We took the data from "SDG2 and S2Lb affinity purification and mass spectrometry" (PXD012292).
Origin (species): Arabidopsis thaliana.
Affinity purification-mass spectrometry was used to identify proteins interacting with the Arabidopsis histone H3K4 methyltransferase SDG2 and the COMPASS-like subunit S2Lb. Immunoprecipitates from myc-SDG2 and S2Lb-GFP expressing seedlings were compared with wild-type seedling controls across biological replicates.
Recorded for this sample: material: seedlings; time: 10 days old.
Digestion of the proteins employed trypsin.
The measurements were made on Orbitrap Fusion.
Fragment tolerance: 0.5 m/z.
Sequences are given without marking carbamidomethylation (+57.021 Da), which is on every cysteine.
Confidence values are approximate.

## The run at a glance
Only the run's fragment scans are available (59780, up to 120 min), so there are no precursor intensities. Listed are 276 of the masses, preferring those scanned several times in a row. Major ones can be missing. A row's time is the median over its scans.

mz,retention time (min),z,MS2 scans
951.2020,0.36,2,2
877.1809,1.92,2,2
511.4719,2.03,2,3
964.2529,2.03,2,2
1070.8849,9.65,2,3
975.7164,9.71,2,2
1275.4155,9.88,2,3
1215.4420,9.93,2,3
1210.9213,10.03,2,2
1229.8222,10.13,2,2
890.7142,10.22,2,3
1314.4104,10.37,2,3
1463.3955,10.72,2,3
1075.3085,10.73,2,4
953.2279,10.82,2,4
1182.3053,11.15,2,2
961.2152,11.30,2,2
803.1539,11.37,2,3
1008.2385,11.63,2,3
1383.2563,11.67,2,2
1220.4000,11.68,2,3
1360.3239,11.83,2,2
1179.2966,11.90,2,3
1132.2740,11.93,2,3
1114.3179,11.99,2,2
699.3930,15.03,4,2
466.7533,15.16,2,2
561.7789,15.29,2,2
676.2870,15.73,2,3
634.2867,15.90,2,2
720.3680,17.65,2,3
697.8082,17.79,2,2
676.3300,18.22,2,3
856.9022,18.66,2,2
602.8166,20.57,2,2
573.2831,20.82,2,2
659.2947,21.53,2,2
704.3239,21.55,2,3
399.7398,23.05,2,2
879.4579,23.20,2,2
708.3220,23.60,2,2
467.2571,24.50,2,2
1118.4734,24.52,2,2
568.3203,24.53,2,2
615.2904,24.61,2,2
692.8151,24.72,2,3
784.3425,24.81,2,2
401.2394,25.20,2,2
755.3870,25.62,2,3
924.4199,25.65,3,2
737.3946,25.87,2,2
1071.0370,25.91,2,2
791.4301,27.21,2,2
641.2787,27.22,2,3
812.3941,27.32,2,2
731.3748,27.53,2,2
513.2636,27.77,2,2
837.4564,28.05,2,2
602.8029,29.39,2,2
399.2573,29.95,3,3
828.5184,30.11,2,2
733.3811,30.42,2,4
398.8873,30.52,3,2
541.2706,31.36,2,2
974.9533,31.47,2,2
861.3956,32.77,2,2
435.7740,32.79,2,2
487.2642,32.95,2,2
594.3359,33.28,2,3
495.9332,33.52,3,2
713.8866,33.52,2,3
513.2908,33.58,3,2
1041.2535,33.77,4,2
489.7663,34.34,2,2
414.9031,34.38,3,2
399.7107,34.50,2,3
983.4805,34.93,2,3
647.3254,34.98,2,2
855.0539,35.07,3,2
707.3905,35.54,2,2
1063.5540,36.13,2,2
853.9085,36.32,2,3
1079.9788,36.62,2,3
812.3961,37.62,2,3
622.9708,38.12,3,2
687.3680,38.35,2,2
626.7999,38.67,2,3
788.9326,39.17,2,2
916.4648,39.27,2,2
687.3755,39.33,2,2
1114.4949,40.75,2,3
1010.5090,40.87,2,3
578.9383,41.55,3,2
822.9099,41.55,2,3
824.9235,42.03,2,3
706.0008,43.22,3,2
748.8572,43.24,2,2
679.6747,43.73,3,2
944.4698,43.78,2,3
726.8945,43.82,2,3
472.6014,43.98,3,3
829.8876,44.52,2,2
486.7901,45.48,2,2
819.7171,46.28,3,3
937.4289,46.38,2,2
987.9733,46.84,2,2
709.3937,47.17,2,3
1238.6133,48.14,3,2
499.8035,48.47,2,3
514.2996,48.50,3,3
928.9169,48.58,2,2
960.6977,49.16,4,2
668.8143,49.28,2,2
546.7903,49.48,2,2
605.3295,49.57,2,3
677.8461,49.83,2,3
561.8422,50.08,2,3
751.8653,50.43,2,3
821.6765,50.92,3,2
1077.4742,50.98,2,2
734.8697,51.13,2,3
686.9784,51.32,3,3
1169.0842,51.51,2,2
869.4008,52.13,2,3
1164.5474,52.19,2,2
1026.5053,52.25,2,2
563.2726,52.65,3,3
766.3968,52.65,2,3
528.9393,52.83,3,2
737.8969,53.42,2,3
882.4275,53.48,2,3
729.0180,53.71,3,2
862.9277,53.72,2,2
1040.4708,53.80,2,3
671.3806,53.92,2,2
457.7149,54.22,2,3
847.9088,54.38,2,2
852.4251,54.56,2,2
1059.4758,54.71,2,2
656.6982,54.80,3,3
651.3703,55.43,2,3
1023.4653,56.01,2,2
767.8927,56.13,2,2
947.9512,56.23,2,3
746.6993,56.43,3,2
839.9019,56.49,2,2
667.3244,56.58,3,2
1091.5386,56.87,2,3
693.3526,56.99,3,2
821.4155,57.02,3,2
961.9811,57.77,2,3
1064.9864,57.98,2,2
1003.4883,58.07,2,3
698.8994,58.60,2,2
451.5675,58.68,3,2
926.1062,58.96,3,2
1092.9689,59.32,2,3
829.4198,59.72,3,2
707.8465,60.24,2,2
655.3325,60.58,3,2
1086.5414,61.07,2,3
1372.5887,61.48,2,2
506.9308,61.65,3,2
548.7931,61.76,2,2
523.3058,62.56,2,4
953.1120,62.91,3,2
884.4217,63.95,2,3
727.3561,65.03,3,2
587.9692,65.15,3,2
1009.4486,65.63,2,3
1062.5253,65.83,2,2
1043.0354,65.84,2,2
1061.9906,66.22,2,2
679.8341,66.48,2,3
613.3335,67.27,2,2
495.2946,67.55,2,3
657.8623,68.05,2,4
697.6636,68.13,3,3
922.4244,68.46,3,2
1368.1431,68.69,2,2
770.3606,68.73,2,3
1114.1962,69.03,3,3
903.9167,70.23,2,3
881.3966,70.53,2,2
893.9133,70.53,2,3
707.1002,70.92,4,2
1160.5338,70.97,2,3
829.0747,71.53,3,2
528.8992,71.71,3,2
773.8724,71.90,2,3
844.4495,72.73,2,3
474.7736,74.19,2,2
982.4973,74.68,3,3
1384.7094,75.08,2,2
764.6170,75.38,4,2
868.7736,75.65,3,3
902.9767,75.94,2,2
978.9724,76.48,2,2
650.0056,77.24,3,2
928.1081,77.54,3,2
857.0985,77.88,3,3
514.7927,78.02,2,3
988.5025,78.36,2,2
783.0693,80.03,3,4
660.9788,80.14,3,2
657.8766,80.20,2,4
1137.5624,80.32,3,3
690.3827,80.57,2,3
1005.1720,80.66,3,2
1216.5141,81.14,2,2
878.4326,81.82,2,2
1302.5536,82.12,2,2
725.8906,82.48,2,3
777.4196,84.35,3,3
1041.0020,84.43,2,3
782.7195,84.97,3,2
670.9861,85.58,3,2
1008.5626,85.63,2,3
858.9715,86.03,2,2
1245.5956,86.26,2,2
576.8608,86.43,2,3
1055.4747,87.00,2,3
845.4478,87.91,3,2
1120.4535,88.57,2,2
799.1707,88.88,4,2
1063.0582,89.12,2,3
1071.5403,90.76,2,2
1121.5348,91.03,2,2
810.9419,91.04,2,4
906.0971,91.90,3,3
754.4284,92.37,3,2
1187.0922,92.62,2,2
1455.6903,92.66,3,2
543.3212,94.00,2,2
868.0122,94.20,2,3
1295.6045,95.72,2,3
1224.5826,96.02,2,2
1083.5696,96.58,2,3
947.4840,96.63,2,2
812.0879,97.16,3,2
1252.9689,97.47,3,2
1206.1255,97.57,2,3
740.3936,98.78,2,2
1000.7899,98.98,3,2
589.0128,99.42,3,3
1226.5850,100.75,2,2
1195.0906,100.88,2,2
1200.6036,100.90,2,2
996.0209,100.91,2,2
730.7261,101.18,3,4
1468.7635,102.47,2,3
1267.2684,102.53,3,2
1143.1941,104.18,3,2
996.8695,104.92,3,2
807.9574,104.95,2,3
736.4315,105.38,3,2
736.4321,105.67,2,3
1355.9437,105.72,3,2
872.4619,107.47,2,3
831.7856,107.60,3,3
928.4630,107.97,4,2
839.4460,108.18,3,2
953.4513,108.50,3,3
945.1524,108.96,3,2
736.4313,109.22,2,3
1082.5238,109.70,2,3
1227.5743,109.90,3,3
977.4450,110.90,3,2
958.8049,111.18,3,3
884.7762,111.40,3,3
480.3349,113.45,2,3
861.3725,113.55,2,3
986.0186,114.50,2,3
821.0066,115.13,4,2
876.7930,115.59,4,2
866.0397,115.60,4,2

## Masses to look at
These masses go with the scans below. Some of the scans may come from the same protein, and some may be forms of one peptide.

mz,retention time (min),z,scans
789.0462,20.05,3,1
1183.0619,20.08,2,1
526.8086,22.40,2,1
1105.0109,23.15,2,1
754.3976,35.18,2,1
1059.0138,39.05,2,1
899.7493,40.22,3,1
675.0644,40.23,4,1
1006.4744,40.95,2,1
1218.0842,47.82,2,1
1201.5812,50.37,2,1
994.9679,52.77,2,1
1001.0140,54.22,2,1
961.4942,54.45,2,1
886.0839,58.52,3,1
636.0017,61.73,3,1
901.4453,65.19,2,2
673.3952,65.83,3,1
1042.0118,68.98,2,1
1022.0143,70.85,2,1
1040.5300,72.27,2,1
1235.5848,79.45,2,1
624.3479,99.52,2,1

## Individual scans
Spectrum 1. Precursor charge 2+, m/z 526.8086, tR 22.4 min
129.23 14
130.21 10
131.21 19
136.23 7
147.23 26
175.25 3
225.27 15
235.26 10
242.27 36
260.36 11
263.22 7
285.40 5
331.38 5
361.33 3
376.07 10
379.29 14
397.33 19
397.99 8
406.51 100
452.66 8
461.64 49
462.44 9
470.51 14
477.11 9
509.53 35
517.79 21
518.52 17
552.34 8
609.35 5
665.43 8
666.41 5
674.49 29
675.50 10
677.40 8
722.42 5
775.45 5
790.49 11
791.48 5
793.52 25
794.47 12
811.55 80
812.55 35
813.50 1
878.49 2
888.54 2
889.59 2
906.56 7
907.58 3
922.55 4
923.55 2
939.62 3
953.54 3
Putative peptide: LQHTELALK
Probability correct: 0.99
Identified fragments: y1-H2O = 129.23 | y1 = 147.23 | b2-NH3 = 225.27 | b2 = 242.27 | y2 = 260.36 | y3 = 331.38 | b3-H2O = 361.33 | b3 = 379.29 | b7^2 or y7-H2O^2 = 397.33 | y7^2 = 406.51 | y8^2 = 470.51 | p-H2O^2 = 517.79 | b5 = 609.35 | y6 = 674.49 | y6 M+1 = 675.50 | b6 = 722.42 | b7-H2O = 775.45 | b7 = 793.52 | b7 M+1 = 794.47 | y7 = 811.55 | y7 M+1 = 812.55 | b8-H2O = 888.54 | b8 = 906.56 | b8 M+1 = 907.58 | y8-NH3 = 922.55 | y8-NH3 M+1 = 923.55 | y8 = 939.62

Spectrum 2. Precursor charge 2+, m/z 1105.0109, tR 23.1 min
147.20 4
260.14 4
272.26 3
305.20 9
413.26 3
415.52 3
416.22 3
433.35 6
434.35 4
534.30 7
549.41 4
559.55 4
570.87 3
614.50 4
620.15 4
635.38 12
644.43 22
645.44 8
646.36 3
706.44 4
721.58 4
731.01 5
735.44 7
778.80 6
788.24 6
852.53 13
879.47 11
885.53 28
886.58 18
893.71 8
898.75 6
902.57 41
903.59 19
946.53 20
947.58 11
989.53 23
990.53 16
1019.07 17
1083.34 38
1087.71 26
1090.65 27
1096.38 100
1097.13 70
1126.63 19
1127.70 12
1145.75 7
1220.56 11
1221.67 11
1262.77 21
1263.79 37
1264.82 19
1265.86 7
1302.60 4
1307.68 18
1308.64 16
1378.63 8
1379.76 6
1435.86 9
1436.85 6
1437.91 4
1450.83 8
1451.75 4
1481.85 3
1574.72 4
Putative peptide: TASYSSYADHHSPGLTTQGTK
Probability correct: 0.99
Identified fragments: y1 = 147.20 | b3 = 260.14 | y3 = 305.20 | y4-NH3 = 416.22 | y4 = 433.35 | y5 = 534.30 | y6 = 635.38 | y9-NH3 = 885.53 | y9-NH3 M+1 = 886.58 | y9 = 902.57 | y9 M+1 = 903.59 | b9 = 946.53 | b9 M+1 = 947.58 | y10 = 989.53 | y10 M+1 = 990.53 | y19^2 = 1019.07 | b10 = 1083.34 | p-H2O^2 = 1096.38 | y11 = 1126.63 | y11 M+1 = 1127.70 | b11 = 1220.56 | y12 = 1263.79 | y12 M+1 = 1264.82 | b12 = 1307.68 | b12 M+1 = 1308.64 | y13 = 1378.63 | y13 M+1 = 1379.76 | b15 = 1574.72

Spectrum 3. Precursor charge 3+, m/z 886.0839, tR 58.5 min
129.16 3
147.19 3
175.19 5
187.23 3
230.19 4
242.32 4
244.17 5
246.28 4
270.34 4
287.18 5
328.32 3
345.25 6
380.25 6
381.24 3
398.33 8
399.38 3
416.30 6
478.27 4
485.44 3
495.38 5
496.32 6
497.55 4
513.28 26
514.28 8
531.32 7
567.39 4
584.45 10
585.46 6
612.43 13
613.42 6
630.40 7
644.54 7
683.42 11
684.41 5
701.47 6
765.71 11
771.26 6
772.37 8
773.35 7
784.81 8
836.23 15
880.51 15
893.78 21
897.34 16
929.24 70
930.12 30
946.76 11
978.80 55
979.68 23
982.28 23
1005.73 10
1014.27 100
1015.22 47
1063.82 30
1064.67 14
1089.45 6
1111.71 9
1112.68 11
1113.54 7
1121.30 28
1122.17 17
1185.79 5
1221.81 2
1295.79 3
Putative peptide: EGTQDVAVADEVM(ox)DSVNHVNNAVAR
Probability correct: 0.99
Identified fragments: y1 = 175.19 | b2 = 187.23 | y2 = 246.28 | y3 = 345.25 | y5-NH3 or b5-H2O = 513.28 | b5 = 531.32 | b6-H2O = 612.43 | b6-H2O M+1 = 613.42 | b6 = 630.40 | y6 = 644.54 | b7-H2O = 683.42 | b7-H2O M+1 = 684.41 | b7 = 701.47 | a8 = 772.37 | y15^2 = 836.23 | y8 = 880.51 | y16^2 = 893.78 | y17^2 = 929.24 | y18^2 = 978.80 | y19^2 = 1014.27 | y20^2 or b20^2 = 1063.82 | y21^2 or b21^2 = 1121.30 | y12 = 1295.79

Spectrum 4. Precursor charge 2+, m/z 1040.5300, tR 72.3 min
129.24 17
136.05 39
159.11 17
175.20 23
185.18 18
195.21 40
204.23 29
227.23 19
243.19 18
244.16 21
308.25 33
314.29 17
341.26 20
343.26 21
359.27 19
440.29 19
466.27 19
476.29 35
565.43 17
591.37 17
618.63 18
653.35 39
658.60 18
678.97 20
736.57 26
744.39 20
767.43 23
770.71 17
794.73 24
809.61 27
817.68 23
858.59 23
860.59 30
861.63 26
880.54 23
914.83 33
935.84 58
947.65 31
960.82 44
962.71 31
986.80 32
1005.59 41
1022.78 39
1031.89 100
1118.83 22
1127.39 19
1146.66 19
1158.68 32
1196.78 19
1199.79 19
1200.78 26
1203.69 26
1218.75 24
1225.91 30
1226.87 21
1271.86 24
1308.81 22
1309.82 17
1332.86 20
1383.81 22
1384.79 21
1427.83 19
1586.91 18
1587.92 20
Putative peptide: GHLSVSDLLDYINPSHNAK
Probability correct: 0.99
Identified fragments: y1-H2O = 129.24 | imm. Y = 136.05 | b2 = 195.21 | b3 = 308.25 | y3-H2O = 314.29 | a5 = 466.27 | b5-H2O = 476.29 | y6 = 653.35 | y7 = 767.43 | b8 = 809.61 | y8 = 880.54 | p-H2O^2 = 1031.89 | y10 = 1158.68 | b11 = 1200.78 | y11 = 1271.86 | b13 = 1427.83 | y14 = 1586.91 | y14 M+1 = 1587.92

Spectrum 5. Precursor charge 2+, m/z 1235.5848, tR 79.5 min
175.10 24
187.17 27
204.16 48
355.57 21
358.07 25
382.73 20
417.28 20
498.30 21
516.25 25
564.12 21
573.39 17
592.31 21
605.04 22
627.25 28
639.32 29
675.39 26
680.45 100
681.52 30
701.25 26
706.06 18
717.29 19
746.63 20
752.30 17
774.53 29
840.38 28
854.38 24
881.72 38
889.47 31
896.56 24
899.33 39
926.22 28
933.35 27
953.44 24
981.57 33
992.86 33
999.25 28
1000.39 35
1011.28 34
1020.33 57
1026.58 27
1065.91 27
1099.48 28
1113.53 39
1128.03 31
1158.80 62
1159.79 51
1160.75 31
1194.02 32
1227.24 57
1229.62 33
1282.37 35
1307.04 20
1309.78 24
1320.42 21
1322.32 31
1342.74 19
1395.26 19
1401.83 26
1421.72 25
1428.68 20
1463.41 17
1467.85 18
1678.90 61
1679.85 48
Putative peptide: SEVEFTVPNCYYATEPPPLTR
Probability correct: 0.90
Identified fragments: y1 = 175.10 | a4 = 417.28 | y10-H2O^2 or a5 = 564.12 | b5 = 592.31 | b6-H2O = 675.39 | y6 = 680.45 | y6 M+1 = 681.52 | b7-H2O = 774.53 | b8 = 889.47 | y9 = 981.57 | y19^2 = 1128.03 | y12 = 1467.85 | y14 = 1678.90 | y14 M+1 = 1679.85

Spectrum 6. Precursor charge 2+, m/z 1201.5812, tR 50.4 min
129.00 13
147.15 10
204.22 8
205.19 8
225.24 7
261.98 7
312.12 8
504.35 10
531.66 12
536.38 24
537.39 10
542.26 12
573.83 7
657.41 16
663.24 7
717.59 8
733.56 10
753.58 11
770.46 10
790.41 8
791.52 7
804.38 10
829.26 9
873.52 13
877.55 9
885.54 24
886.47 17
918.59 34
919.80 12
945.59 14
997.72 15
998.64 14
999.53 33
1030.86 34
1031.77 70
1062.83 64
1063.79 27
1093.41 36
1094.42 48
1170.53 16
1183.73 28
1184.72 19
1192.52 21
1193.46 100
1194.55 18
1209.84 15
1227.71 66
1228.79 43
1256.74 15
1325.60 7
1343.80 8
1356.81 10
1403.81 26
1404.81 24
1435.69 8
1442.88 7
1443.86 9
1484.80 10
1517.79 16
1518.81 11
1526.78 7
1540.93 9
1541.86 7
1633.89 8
Putative peptide: KNVEADIDNPLFQNATQQNDK
Probability correct: 0.99
Identified fragments: y1 = 147.15 | b2-H2O = 225.24 | y4 = 504.35 | b5 = 542.26 | b6 = 657.41 | y6 = 733.56 | b7-NH3 = 753.58 | b7 = 770.46 | y7 = 804.38 | y15^2 = 873.52 | b8 = 885.54 | b8 M+1 = 886.47 | y8 = 918.59 | b9 = 999.53 | y18^2 = 1030.86 | b12 = 1356.81 | y12 = 1403.81 | y12 M+1 = 1404.81 | b13 = 1484.80 | y13 = 1517.79 | y13 M+1 = 1518.81

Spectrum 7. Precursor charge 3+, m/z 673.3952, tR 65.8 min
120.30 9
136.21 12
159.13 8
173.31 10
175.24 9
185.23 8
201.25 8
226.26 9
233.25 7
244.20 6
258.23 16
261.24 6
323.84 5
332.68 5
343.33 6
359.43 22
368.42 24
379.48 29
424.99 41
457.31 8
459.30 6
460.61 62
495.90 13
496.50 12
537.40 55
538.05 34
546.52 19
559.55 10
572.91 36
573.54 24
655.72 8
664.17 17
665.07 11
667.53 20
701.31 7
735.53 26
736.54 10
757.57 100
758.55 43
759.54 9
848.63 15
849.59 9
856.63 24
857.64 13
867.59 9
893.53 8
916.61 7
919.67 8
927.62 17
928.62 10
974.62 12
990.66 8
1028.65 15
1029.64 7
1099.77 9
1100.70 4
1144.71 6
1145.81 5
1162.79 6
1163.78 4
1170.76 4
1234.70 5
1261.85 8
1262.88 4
Putative peptide: RHAIVSAIAATAVPALVMAR
Probability correct: 0.90
Identified fragments: y1 = 175.24 | b6^2 = 332.68 | b7^2 = 368.42 | y7^2 = 379.48 | b8^2 = 424.99 | y4-NH3 = 459.30 | b9^2 = 460.61 | b10^2 = 495.90 | b11-H2O^2 = 537.40 | b11^2 = 546.52 | b12-H2O^2 = 572.91 | p-H2O^3 = 667.53 | b7 = 735.53 | b7 M+1 = 736.54 | y7 = 757.57 | y7 M+1 = 758.55 | b8 = 848.63 | b8 M+1 = 849.59 | y8 = 856.63 | y8 M+1 = 857.64 | b9 = 919.67 | y9 = 927.62 | y9 M+1 = 928.62 | b10 = 990.66 | y10 = 1028.65 | y10 M+1 = 1029.64 | y11 = 1099.77 | y11 M+1 = 1100.70 | b12-H2O = 1144.71 | b12-H2O M+1 = 1145.81 | b12 = 1162.79 | b12 M+1 = 1163.78 | y12 = 1170.76 | b13 = 1261.85 | b13 M+1 = 1262.88

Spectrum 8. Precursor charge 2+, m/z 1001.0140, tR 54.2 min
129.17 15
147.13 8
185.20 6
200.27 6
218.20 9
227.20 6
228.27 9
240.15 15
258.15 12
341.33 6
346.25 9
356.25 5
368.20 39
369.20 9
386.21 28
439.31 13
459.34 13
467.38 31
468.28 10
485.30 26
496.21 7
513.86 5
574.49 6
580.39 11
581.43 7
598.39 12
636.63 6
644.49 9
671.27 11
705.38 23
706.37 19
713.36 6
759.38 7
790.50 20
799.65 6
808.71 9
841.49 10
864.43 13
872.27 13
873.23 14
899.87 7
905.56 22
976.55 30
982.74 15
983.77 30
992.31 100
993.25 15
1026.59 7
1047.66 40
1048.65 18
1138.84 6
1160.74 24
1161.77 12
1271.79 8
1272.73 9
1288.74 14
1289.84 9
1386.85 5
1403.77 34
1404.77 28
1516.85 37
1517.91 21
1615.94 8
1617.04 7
Putative peptide: EQQVIDQLAADSEDLKAK
Probability correct: 0.99
Identified fragments: y1-H2O = 129.17 | y1 = 147.13 | y2-H2O = 200.27 | y2 = 218.20 | b2-H2O = 240.15 | b2 = 258.15 | y3 = 346.25 | b3-H2O = 368.20 | b3 = 386.21 | y4 = 459.34 | b4-H2O = 467.38 | b4 = 485.30 | y5 = 574.49 | b5-H2O = 580.39 | b5 = 598.39 | b6 = 713.36 | y7 = 790.50 | y15-H2O^2 = 799.65 | y15^2 = 808.71 | b7 = 841.49 | y8 = 905.56 | y9 = 976.55 | p-H2O^2 = 992.31 | y10 = 1047.66 | y10 M+1 = 1048.65 | y11 = 1160.74 | y11 M+1 = 1161.77 | y12-NH3 = 1271.79 | y12 = 1288.74 | y12 M+1 = 1289.84 | y13-NH3 = 1386.85 | y13 = 1403.77 | y13 M+1 = 1404.77 | y14 = 1516.85 | y14 M+1 = 1517.91 | y15 = 1615.94 | y15 M+1 = 1617.04

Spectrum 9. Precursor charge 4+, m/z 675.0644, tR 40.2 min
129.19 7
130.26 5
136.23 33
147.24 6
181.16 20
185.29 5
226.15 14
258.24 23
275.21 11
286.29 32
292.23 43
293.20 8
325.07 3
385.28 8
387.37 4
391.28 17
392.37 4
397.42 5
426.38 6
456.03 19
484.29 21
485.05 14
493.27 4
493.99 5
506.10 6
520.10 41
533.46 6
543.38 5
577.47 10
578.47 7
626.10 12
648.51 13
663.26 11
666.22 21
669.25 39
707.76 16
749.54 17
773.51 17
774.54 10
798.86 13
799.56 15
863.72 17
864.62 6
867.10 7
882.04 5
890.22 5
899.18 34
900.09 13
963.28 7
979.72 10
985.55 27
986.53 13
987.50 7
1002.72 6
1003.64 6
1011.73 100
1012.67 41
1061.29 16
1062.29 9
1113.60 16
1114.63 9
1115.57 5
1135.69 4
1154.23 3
Putative peptide: YQVWVPQAEVSDKQEDDEM(ox)EKK
Probability correct: 0.99
Identified fragments: y1-H2O = 129.19 | imm. Y = 136.23 | y1 = 147.24 | y2-NH3 = 258.24 | y2 = 275.21 | b2 = 292.23 | b3 = 391.28 | b3 M+1 = 392.37 | y7^2 = 456.03 | y8^2 = 520.10 | b4 = 577.47 | y10^2 or a5 = 648.51 | y18^3 = 707.76 | y12^2 = 749.54 | b6 = 773.51 | b6 M+1 = 774.54 | y13^2 = 798.86 | y14^2 = 863.72 | y15^2 = 899.18 | y16^2 = 963.28 | y17-H2O^2 = 1002.72 | y17^2 = 1011.73 | y18^2 = 1061.29 | y19^2 = 1154.23

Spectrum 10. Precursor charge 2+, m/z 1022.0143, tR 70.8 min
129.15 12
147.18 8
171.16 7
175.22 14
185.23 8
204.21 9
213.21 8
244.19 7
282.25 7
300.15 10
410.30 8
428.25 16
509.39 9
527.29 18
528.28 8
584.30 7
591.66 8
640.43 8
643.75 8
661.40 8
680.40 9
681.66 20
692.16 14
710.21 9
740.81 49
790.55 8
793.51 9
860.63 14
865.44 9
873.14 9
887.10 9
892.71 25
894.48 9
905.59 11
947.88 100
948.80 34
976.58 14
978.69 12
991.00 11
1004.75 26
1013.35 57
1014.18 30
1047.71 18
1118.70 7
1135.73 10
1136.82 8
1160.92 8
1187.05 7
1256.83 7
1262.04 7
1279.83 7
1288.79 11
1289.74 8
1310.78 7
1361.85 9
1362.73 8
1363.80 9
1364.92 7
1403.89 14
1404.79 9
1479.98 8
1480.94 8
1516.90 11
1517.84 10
Against scan 8, this peptide measures about 42.00 Da heavier. Recurring here: that scan's y1, y7, y8, y9, y10, y12, y13 and y14. Shifted by that mass: that scan's b2 to 300.15, b3 to 428.25, b4 to 527.29, b5 to 640.43.
Putative peptide: (ac)-EQQVIDQLAADSEDLKAK
Probability correct: 0.75
Identified fragments: y1-H2O = 129.15 | y1 = 147.18 | b2-H2O = 282.25 | b2 = 300.15 | b3-H2O = 410.30 | b3 = 428.25 | b4-H2O = 509.39 | b4 = 527.29 | b4 M+1 = 528.28 | b5 = 640.43 | y7 = 790.55 | b7-H2O = 865.44 | y8 = 905.59 | y9 = 976.58 | b8-H2O = 978.69 | p-H2O^2 = 1013.35 | y10 = 1047.71 | y12 = 1288.79 | y12 M+1 = 1289.74 | y13 = 1403.89 | y13 M+1 = 1404.79 | y14 = 1516.90 | y14 M+1 = 1517.84

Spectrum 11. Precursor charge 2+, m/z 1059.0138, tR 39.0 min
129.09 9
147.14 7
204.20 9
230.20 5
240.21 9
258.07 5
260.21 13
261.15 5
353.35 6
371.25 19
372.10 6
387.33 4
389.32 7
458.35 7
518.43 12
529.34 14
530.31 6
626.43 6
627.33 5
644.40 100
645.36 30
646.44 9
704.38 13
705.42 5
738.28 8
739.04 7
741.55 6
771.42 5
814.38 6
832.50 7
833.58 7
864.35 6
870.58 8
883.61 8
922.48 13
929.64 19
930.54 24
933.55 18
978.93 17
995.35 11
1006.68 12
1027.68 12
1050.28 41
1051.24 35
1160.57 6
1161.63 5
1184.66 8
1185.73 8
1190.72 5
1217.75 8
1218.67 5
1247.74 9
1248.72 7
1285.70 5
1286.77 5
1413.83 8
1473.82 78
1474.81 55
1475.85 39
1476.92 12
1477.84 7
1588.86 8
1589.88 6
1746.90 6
Putative peptide: KEISADPESNITQGEEEIK
Probability correct: 0.99
Identified fragments: y1-H2O = 129.09 | y1 = 147.14 | a2 = 230.20 | b2-H2O = 240.21 | b2 = 258.07 | y2 = 260.21 | b3-H2O = 353.35 | b3 = 371.25 | b3 M+1 = 372.10 | y3 = 389.32 | b4 = 458.35 | y4 = 518.43 | b5 = 529.34 | b5 M+1 = 530.31 | b6-H2O = 626.43 | b6 = 644.40 | b6 M+1 = 645.36 | y6 = 704.38 | y6 M+1 = 705.42 | b7 = 741.55 | y7-H2O = 814.38 | y7 = 832.50 | b8 = 870.58 | b17^2 = 929.64 | y17^2 = 930.54 | y8 = 933.55 | y18^2 = 995.35 | p-H2O^2 = 1050.28 | y10 = 1160.57 | y10 M+1 = 1161.63 | b11 = 1184.66 | y11 = 1247.74 | y11 M+1 = 1248.72 | b12 = 1285.70 | b12 M+1 = 1286.77 | b13 = 1413.83 | y13 = 1473.82 | y13 M+1 = 1474.81 | y14 = 1588.86 | y14 M+1 = 1589.88 | y16 = 1746.90

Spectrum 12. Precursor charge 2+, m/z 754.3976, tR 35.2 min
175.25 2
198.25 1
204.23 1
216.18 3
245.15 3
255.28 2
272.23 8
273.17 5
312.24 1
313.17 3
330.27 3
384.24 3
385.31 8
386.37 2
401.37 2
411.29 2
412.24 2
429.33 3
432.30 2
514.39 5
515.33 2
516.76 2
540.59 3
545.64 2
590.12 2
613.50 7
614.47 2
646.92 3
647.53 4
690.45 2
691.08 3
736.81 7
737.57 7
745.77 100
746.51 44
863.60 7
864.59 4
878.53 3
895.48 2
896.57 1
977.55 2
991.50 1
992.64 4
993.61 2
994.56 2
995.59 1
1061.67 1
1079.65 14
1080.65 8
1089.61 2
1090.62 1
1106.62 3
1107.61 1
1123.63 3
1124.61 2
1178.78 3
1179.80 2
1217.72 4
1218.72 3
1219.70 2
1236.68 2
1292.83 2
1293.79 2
Putative peptide: QSNVSEHLVEIPR
Probability correct: 0.99
Identified fragments: y1 = 175.25 | b2 = 216.18 | y2-NH3 = 255.28 | y2 = 272.23 | b3-H2O = 312.24 | b3-NH3 = 313.17 | b3 = 330.27 | y3 = 385.31 | y3 M+1 = 386.37 | b4-H2O = 411.29 | b4-NH3 = 412.24 | b4 = 429.33 | y7^2 = 432.30 | y4 = 514.39 | y4 M+1 = 515.33 | y9^2 = 540.59 | y5 = 613.50 | y5 M+1 = 614.47 | y11^2 = 646.92 | y12^2 = 690.45 | p-H2O^2 = 745.77 | y7 = 863.60 | y7 M+1 = 864.59 | b8-NH3 = 878.53 | b8 = 895.48 | b8 M+1 = 896.57 | b9-NH3 = 977.55 | y8 = 992.64 | y8 M+1 = 993.61 | y9-H2O = 1061.67 | y9 = 1079.65 | y9 M+1 = 1080.65 | b10-NH3 = 1106.62 | b10-NH3 M+1 = 1107.61 | b10 = 1123.63 | b10 M+1 = 1124.61 | y10 = 1178.78 | y10 M+1 = 1179.80 | b11 = 1236.68

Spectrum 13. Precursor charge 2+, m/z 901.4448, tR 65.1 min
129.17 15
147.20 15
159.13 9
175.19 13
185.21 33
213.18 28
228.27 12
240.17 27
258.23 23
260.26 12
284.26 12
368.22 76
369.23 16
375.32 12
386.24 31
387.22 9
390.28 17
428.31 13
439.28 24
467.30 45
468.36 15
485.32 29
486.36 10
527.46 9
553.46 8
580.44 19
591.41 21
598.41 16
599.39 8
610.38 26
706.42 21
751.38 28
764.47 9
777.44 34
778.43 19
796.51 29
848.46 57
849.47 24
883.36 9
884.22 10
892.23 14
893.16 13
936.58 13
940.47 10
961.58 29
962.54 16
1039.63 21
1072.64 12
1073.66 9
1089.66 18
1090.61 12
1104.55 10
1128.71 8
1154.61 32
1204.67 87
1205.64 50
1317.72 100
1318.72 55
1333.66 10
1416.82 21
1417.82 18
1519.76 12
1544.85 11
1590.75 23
Relative to scan 8, this peptide measures about 199.14 Da lighter. Shared peaks include scan 8's b2, b3, b4, b5 and y1. Moved by the same mass: that scan's y4 to 260.26 (y2 here), y5 to 375.32 (y3 here), y7 to 591.41 (y5 here), y8 to 706.42 (y6 here), y9 to 777.44 (y7 here).
Putative peptide: EQQVIDQLAADSEDLK
Probability correct: 0.99
Identified fragments: y1-H2O = 129.17 | y1 = 147.20 | b2-H2O = 240.17 | b2 = 258.23 | y2 = 260.26 | b3-H2O = 368.22 | y3 = 375.32 | b3 = 386.24 | b3 M+1 = 387.22 | b4-H2O = 467.30 | b4 = 485.32 | b5-H2O = 580.44 | y5 = 591.41 | b5 = 598.41 | b5 M+1 = 599.39 | y6 = 706.42 | y7 = 777.44 | y7 M+1 = 778.43 | y8 = 848.46 | y8 M+1 = 849.47 | b8-H2O = 936.58 | y9 = 961.58 | y9 M+1 = 962.54 | y10-NH3 = 1072.64 | y10-NH3 M+1 = 1073.66 | y10 = 1089.66 | y10 M+1 = 1090.61 | y11 = 1204.67 | y11 M+1 = 1205.64 | y12 = 1317.72 | y12 M+1 = 1318.72 | y13 = 1416.82 | y13 M+1 = 1417.82 | y14 = 1544.85

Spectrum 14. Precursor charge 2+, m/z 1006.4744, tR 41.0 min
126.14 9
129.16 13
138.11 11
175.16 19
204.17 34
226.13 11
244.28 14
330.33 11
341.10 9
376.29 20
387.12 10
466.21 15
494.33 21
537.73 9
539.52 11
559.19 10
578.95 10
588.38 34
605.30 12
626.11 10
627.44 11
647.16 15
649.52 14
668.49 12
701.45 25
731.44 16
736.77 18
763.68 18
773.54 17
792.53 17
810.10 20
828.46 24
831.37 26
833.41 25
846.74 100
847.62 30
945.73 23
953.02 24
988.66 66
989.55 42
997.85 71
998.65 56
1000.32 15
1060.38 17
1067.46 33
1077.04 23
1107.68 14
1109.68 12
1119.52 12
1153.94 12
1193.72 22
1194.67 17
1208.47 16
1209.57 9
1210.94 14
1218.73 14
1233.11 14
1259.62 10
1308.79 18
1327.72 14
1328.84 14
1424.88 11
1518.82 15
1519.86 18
Putative peptide: (ac)-SNLHSSLNGSASNLPDGSGR
Probability correct: 0.99
Identified fragments: y1 = 175.16 | b2-H2O = 226.13 | b2 = 244.28 | y4 = 376.29 | b4 = 494.33 | y6 = 588.38 | b6 = 668.49 | y7 = 701.45 | y17^2 = 828.46 | p-H2O^2 = 997.85 | y14-NH3 = 1327.72 | y14-NH3 M+1 = 1328.84 | b14 = 1424.88 | y16 = 1518.82

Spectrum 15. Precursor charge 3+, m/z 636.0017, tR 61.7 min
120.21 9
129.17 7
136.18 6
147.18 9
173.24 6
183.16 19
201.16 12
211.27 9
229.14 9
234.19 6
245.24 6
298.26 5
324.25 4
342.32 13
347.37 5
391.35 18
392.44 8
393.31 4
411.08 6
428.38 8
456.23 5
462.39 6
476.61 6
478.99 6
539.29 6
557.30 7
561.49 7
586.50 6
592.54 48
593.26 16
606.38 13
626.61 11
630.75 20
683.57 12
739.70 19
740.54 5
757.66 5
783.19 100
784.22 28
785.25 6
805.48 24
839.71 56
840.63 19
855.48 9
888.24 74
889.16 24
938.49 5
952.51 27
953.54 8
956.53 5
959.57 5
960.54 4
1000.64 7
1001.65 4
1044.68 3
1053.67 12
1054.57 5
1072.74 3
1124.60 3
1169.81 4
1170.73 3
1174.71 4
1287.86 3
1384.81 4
Putative peptide: MPISLLNRPYDSQPFK
Probability correct: 0.99
Identified fragments: imm. F = 120.21 | y1-H2O = 129.17 | imm. Y = 136.18 | y1 = 147.18 | a2 = 201.16 | b2 = 229.14 | b3-H2O = 324.25 | b3 = 342.32 | y3 = 391.35 | y15^3 = 592.54 | b10^2 = 593.26 | y5 = 606.38 | y10^2 = 626.61 | y12^2 = 739.70 | y13^2 = 783.19 | y14^2 = 839.71 | y15^2 = 888.24

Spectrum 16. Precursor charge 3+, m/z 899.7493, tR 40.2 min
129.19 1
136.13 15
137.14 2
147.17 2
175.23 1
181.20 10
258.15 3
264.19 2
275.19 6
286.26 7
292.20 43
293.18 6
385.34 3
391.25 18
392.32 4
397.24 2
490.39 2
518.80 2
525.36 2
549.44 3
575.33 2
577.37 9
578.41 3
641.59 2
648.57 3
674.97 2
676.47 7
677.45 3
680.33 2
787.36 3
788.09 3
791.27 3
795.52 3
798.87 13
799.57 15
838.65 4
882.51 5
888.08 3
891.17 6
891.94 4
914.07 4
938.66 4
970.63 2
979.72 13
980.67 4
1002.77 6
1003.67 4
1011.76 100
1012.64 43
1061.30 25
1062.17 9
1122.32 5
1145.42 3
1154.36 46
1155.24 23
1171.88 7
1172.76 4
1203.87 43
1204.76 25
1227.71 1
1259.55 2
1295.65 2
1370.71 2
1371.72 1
The same neutral mass as scan 9, in a different charge state and at about the same time. Shared peaks include scan 9's b2, b3, b4, y1, y13^2, y17^2, y18^2 and y19^2.
Putative peptide: YQVWVPQAEVSDKQEDDEM(ox)EKK
Probability correct: 0.90
Identified fragments: y1-H2O = 129.19 | imm. Y = 136.13 | y1 = 147.17 | y2-NH3 = 258.15 | a2 = 264.19 | b2 = 292.20 | b3 = 391.25 | b3 M+1 = 392.32 | b4 = 577.37 | b4 M+1 = 578.41 | b5 = 676.47 | b5 M+1 = 677.45 | y5 = 680.33 | y6 = 795.52 | y13^2 = 798.87 | y17^2 = 1011.76 | y18^2 = 1061.30 | y19^2 = 1154.36 | y20^2 = 1203.87 | y10 = 1295.65

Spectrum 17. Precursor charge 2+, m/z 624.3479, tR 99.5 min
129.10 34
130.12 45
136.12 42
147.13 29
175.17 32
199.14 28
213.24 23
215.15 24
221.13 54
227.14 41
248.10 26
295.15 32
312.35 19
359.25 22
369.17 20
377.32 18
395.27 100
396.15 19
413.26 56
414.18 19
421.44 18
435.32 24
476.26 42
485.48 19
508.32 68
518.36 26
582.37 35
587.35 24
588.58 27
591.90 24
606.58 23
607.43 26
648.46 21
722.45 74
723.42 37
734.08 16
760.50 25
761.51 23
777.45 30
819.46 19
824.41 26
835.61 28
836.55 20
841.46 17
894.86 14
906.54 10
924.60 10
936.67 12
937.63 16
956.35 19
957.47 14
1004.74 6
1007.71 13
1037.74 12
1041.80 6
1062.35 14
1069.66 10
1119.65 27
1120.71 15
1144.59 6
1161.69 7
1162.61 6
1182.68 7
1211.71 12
Putative peptide: (pyro)-QSLTLVFVETK
Probability correct: 0.99
Identified fragments: y1-H2O = 129.10 | y1-NH3 = 130.12 | y1 = 147.13 | b2 = 199.14 | y2 = 248.10 | b3-NH3 = 295.15 | y5^2 or b3 = 312.35 | y3-H2O = 359.25 | y3 = 377.32 | b4-H2O = 395.27 | b4 = 413.26 | b4 M+1 = 414.18 | y4 = 476.26 | b5-H2O = 508.32 | b6-H2O = 607.43 | y6 = 722.45 | y6 M+1 = 723.42 | y7 = 835.61 | y8 = 936.67 | y10-NH3 = 1119.65 | y10-NH3 M+1 = 1120.71

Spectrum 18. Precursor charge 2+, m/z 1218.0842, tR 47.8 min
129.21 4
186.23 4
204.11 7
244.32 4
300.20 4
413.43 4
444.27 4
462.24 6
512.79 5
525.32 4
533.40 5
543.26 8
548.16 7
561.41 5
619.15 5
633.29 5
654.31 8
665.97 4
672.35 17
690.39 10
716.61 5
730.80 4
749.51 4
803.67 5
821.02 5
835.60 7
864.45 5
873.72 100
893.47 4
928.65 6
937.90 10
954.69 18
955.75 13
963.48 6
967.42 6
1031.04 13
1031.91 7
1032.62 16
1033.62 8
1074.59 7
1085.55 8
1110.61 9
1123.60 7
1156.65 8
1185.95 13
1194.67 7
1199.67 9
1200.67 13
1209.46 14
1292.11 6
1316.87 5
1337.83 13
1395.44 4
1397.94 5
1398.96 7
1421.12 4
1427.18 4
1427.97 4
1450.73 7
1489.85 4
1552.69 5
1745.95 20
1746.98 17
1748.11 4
Putative peptide: TDASSVEPPTLSSTVQSEAYHTK
Probability correct: 0.99
Identified fragments: y1-H2O = 129.21 | b5-H2O = 444.27 | b5 = 462.24 | a6 = 533.40 | b6-H2O = 543.26 | b6 = 561.41 | b7-H2O = 672.35 | b7 = 690.39 | y7 = 835.60 | y16^2 = 873.72 | y17^2 = 937.90 | y8 = 963.48 | b10-H2O = 967.42 | y19^2 = 1031.04 | y20^2 = 1074.59 | b12 = 1185.95 | p-H2O^2 = 1209.46 | y12 = 1337.83 | y13 = 1450.73 | y16 = 1745.95 | y16 M+1 = 1746.98

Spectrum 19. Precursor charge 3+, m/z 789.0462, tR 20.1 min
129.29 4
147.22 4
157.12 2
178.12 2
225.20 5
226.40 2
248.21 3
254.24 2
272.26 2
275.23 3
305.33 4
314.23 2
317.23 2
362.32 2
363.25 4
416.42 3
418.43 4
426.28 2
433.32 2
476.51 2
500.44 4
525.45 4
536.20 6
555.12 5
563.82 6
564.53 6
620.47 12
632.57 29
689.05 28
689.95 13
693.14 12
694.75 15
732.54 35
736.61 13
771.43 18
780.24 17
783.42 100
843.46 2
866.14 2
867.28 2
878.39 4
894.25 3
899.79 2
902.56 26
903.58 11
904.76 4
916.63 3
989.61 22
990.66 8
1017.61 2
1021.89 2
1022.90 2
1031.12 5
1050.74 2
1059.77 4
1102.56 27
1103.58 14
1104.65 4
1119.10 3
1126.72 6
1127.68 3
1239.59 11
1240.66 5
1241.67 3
Against scan 2, the neutral mass is about 156.11 Da heavier. Recurring here: scan 2's y1, y3, y4, y9, y10 and y11. Moved by the same mass: that scan's b9 to 1102.56 (b10 here), b10 to 1239.59 (b11 here).
Putative peptide: RTASYSSYADHHSPGLTTQGTK
Probability correct: 0.99
Identified fragments: y1 = 147.22 | y2 = 248.21 | y3 = 305.33 | y4 = 433.32 | y11^2 = 563.82 | b11^2 = 620.47 | y12^2 = 632.57 | b12^2 = 689.05 | b13^2 = 732.54 | p-H2O^3 = 783.42 | b16^2 = 866.14 | y17^2 = 894.25 | y9 = 902.56 | y9 M+1 = 903.58 | y10 = 989.61 | y10 M+1 = 990.66 | b19^2 = 1031.12 | b20^2 = 1059.77 | b10 = 1102.56 | b10 M+1 = 1103.58 | y11 = 1126.72 | y11 M+1 = 1127.68 | b11 = 1239.59 | b11 M+1 = 1240.66

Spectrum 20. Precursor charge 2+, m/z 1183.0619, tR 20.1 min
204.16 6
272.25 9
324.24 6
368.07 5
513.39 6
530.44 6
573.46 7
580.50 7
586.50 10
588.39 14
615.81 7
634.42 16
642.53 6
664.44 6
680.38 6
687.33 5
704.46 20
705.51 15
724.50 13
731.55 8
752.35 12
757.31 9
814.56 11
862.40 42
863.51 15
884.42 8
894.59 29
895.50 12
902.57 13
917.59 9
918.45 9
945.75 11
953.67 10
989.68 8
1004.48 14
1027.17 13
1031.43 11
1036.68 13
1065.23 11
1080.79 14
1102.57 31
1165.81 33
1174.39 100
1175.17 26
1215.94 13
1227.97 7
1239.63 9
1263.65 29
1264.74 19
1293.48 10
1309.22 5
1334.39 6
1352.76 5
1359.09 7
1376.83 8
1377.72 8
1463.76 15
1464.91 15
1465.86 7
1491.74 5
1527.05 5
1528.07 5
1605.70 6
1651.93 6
Same neutral mass as scan 19, in a different charge state and at about the same time. Shared peaks include scan 19's b10, b11, y9 and y10.
Putative peptide: RTASYSSYADHHSPGLTTQGTK
Probability correct: 0.60
Identified fragments: y7-NH3 = 731.55 | y9-H2O = 884.42 | y9 = 902.57 | y10 = 989.68 | b10 = 1102.57 | p-H2O^2 = 1174.39 | b11 = 1239.63 | y12 = 1263.65 | y12 M+1 = 1264.74 | b12 = 1376.83 | b13 = 1463.76 | b13 M+1 = 1464.91

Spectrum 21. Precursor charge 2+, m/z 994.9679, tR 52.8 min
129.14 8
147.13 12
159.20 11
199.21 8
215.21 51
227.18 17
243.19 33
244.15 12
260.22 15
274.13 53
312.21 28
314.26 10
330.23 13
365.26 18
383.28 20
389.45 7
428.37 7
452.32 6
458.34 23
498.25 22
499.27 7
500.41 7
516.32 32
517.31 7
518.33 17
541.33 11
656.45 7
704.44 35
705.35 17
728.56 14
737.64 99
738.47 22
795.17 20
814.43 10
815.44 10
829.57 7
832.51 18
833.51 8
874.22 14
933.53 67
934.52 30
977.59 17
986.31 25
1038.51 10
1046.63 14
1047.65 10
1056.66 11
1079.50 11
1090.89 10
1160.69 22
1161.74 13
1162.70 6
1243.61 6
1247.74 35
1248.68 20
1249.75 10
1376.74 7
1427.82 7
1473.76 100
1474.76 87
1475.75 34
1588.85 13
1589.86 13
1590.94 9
Against scan 11, the neutral mass is about 128.09 Da lighter. The peaks in common include that scan's y4, y6, y7, y8, y10, y11, y13 and y14. Shifted by that mass: that scan's b3 to 243.19 (b2 here), b4 to 330.23 (b3 here), b6 to 516.32 (b5 here), b11 to 1056.66 (b10 here).
Putative peptide: EISADPESNITQGEEEIK
Probability correct: 0.99
Identified fragments: y1-H2O = 129.14 | y1 = 147.13 | a2 = 215.21 | b2 = 243.19 | y2 = 260.22 | b3-H2O = 312.21 | b3 = 330.23 | b4-H2O = 383.28 | y3 = 389.45 | b5-H2O = 498.25 | y4-H2O = 500.41 | b5 = 516.32 | b5 M+1 = 517.31 | y4 = 518.33 | y6 = 704.44 | y6 M+1 = 705.35 | y13-H2O^2 = 728.56 | y13^2 = 737.64 | y14^2 = 795.17 | y7-H2O = 814.43 | b8 = 829.57 | y7 = 832.51 | y7 M+1 = 833.51 | y16^2 = 874.22 | y8 = 933.53 | y8 M+1 = 934.52 | p-H2O^2 = 986.31 | b10-H2O = 1038.51 | y9 = 1046.63 | y9 M+1 = 1047.65 | b10 = 1056.66 | y10 = 1160.69 | y10 M+1 = 1161.74 | y11 = 1247.74 | y11 M+1 = 1248.68 | y12 = 1376.74 | y13 = 1473.76 | y13 M+1 = 1474.76 | y14 = 1588.85 | y14 M+1 = 1589.86

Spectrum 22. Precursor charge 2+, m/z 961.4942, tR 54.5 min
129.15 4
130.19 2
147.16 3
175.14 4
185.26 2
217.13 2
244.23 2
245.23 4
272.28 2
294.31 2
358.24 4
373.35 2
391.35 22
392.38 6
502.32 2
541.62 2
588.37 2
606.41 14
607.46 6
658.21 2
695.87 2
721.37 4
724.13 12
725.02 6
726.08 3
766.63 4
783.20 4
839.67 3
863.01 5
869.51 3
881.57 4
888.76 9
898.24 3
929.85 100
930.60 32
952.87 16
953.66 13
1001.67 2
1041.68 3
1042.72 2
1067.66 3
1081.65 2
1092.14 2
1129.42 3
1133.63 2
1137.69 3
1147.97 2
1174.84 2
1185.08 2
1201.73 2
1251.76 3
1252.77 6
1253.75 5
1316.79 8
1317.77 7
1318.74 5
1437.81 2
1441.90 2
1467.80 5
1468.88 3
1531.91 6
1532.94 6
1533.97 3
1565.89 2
Compared with scan 15, this peptide measures about 15.99 Da heavier. Recurring here: scan 15's y1, y3, y5, y13^2 and y14^2. Moved by the same mass: that scan's b2 to 245.23, b3 to 358.24.
Putative peptide: M(ox)PISLLNRPYDSQPFK
Probability correct: 0.99
Identified fragments: y1-H2O = 129.15 | y1 = 147.16 | a2 = 217.13 | b2 = 245.23 | y2 = 294.31 | b3 = 358.24 | y3-H2O = 373.35 | y3 = 391.35 | y3 M+1 = 392.38 | y4-NH3 = 502.32 | y5-H2O = 588.37 | y5 = 606.41 | y5 M+1 = 607.46 | y6 = 721.37 | y13^2 = 783.20 | y14^2 = 839.67 | p-H2O^2 = 952.87 | y9 = 1137.69 | b10 = 1201.73 | y10 = 1251.76 | b11 = 1316.79 | b11 M+1 = 1317.77 | b13 = 1531.91 | b13 M+1 = 1532.94

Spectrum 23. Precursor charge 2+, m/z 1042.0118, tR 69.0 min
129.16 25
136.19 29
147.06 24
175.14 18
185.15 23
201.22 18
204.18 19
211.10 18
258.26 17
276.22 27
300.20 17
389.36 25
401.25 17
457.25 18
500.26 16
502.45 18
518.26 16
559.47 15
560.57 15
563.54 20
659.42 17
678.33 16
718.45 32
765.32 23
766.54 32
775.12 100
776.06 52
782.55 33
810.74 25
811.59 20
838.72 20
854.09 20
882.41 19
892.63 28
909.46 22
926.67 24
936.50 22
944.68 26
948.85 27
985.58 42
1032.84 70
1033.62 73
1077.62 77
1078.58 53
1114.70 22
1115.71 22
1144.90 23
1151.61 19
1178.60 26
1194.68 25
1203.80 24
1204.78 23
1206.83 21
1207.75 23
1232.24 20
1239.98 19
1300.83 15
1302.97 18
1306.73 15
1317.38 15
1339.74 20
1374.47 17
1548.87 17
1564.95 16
Putative peptide: REDVENFINQGVYEIEK with an M+1 precursor
Probability correct: 0.95
Identified fragments: a1 or y1-H2O = 129.16 | imm. Y = 136.19 | y1 = 147.06 | a2 or y2-H2O = 258.26 | y2 = 276.22 | y3 = 389.36 | b3 = 401.25 | b4 = 500.26 | b8^2 = 502.45 | y4 = 518.26 | b9^2 = 559.47 | y12-H2O^2 = 718.45 | b8-H2O = 985.58 | p-H2O^2 = 1032.84 | y11 = 1339.74 | b13 or y13-H2O = 1564.95

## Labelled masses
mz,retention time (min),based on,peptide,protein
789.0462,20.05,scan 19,RTASYSSYADHHSPGLTTQGTK,REC1
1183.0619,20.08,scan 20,RTASYSSYADHHSPGLTTQGTK (uncertain),"REC1, if the peptide is right"
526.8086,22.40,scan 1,LQHTELALK,REC1 (or a close relative)
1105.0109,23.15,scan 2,TASYSSYADHHSPGLTTQGTK,REC1
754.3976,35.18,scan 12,QSNVSEHLVEIPR,REC1
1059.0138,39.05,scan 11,KEISADPESNITQGEEEIK,REC1
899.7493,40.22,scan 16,YQVWVPQAEVSDKQEDDEM(ox)EKK,REC1
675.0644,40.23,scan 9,YQVWVPQAEVSDKQEDDEM(ox)EKK,REC1
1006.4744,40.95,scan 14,(ac)-SNLHSSLNGSASNLPDGSGR,VIP2
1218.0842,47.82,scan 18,TDASSVEPPTLSSTVQSEAYHTK,REC1
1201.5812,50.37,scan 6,KNVEADIDNPLFQNATQQNDK,REC1
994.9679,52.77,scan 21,EISADPESNITQGEEEIK,REC1
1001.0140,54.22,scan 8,EQQVIDQLAADSEDLKAK,REC1
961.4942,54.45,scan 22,M(ox)PISLLNRPYDSQPFK,REC1
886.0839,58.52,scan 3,EGTQDVAVADEVM(ox)DSVNHVNNAVAR,REC1
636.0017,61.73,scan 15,MPISLLNRPYDSQPFK,REC1
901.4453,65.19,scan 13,EQQVIDQLAADSEDLK,REC1
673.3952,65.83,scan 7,RHAIVSAIAATAVPALVMAR,RPL4D (or a close relative)
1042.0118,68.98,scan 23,REDVENFINQGVYEIEK with an M+1 precursor,SPPA
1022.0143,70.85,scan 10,(ac)-EQQVIDQLAADSEDLKAK (uncertain),"REC1, if the peptide is right"
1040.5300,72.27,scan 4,GHLSVSDLLDYINPSHNAK,REC1
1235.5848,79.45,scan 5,SEVEFTVPNCYYATEPPPLTR,VIP2
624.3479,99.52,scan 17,(pyro)-QSLTLVFVETK,RH11

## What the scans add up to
- Scans 1, 2, 3, 4, 6, 8, 9, 11, 12, 13, 15, 16, 18, 19, 21 and 22: 14 peptides of Protein REDUCED CHLOROPLAST COVERAGE 1 (REC1, F4HS99). These scans cover residues 977-985, 1125-1143, 1165-1177, 1281-1301, 1308-1329, 1366-1388, 1414-1435, 1460-1478, 1527-1544, 1708-1732 and 1765-1780 of its 1797 residues. 1 of the peptides could also come from a close relative. Scans 10 and 20 may belong here too.
- Scans 5 and 14: 2 peptides of Probable NOT transcription complex subunit VIP2 (VIP2, Q9FPW4). These scans cover residues 2-21 and 498-518 of its 614 residues.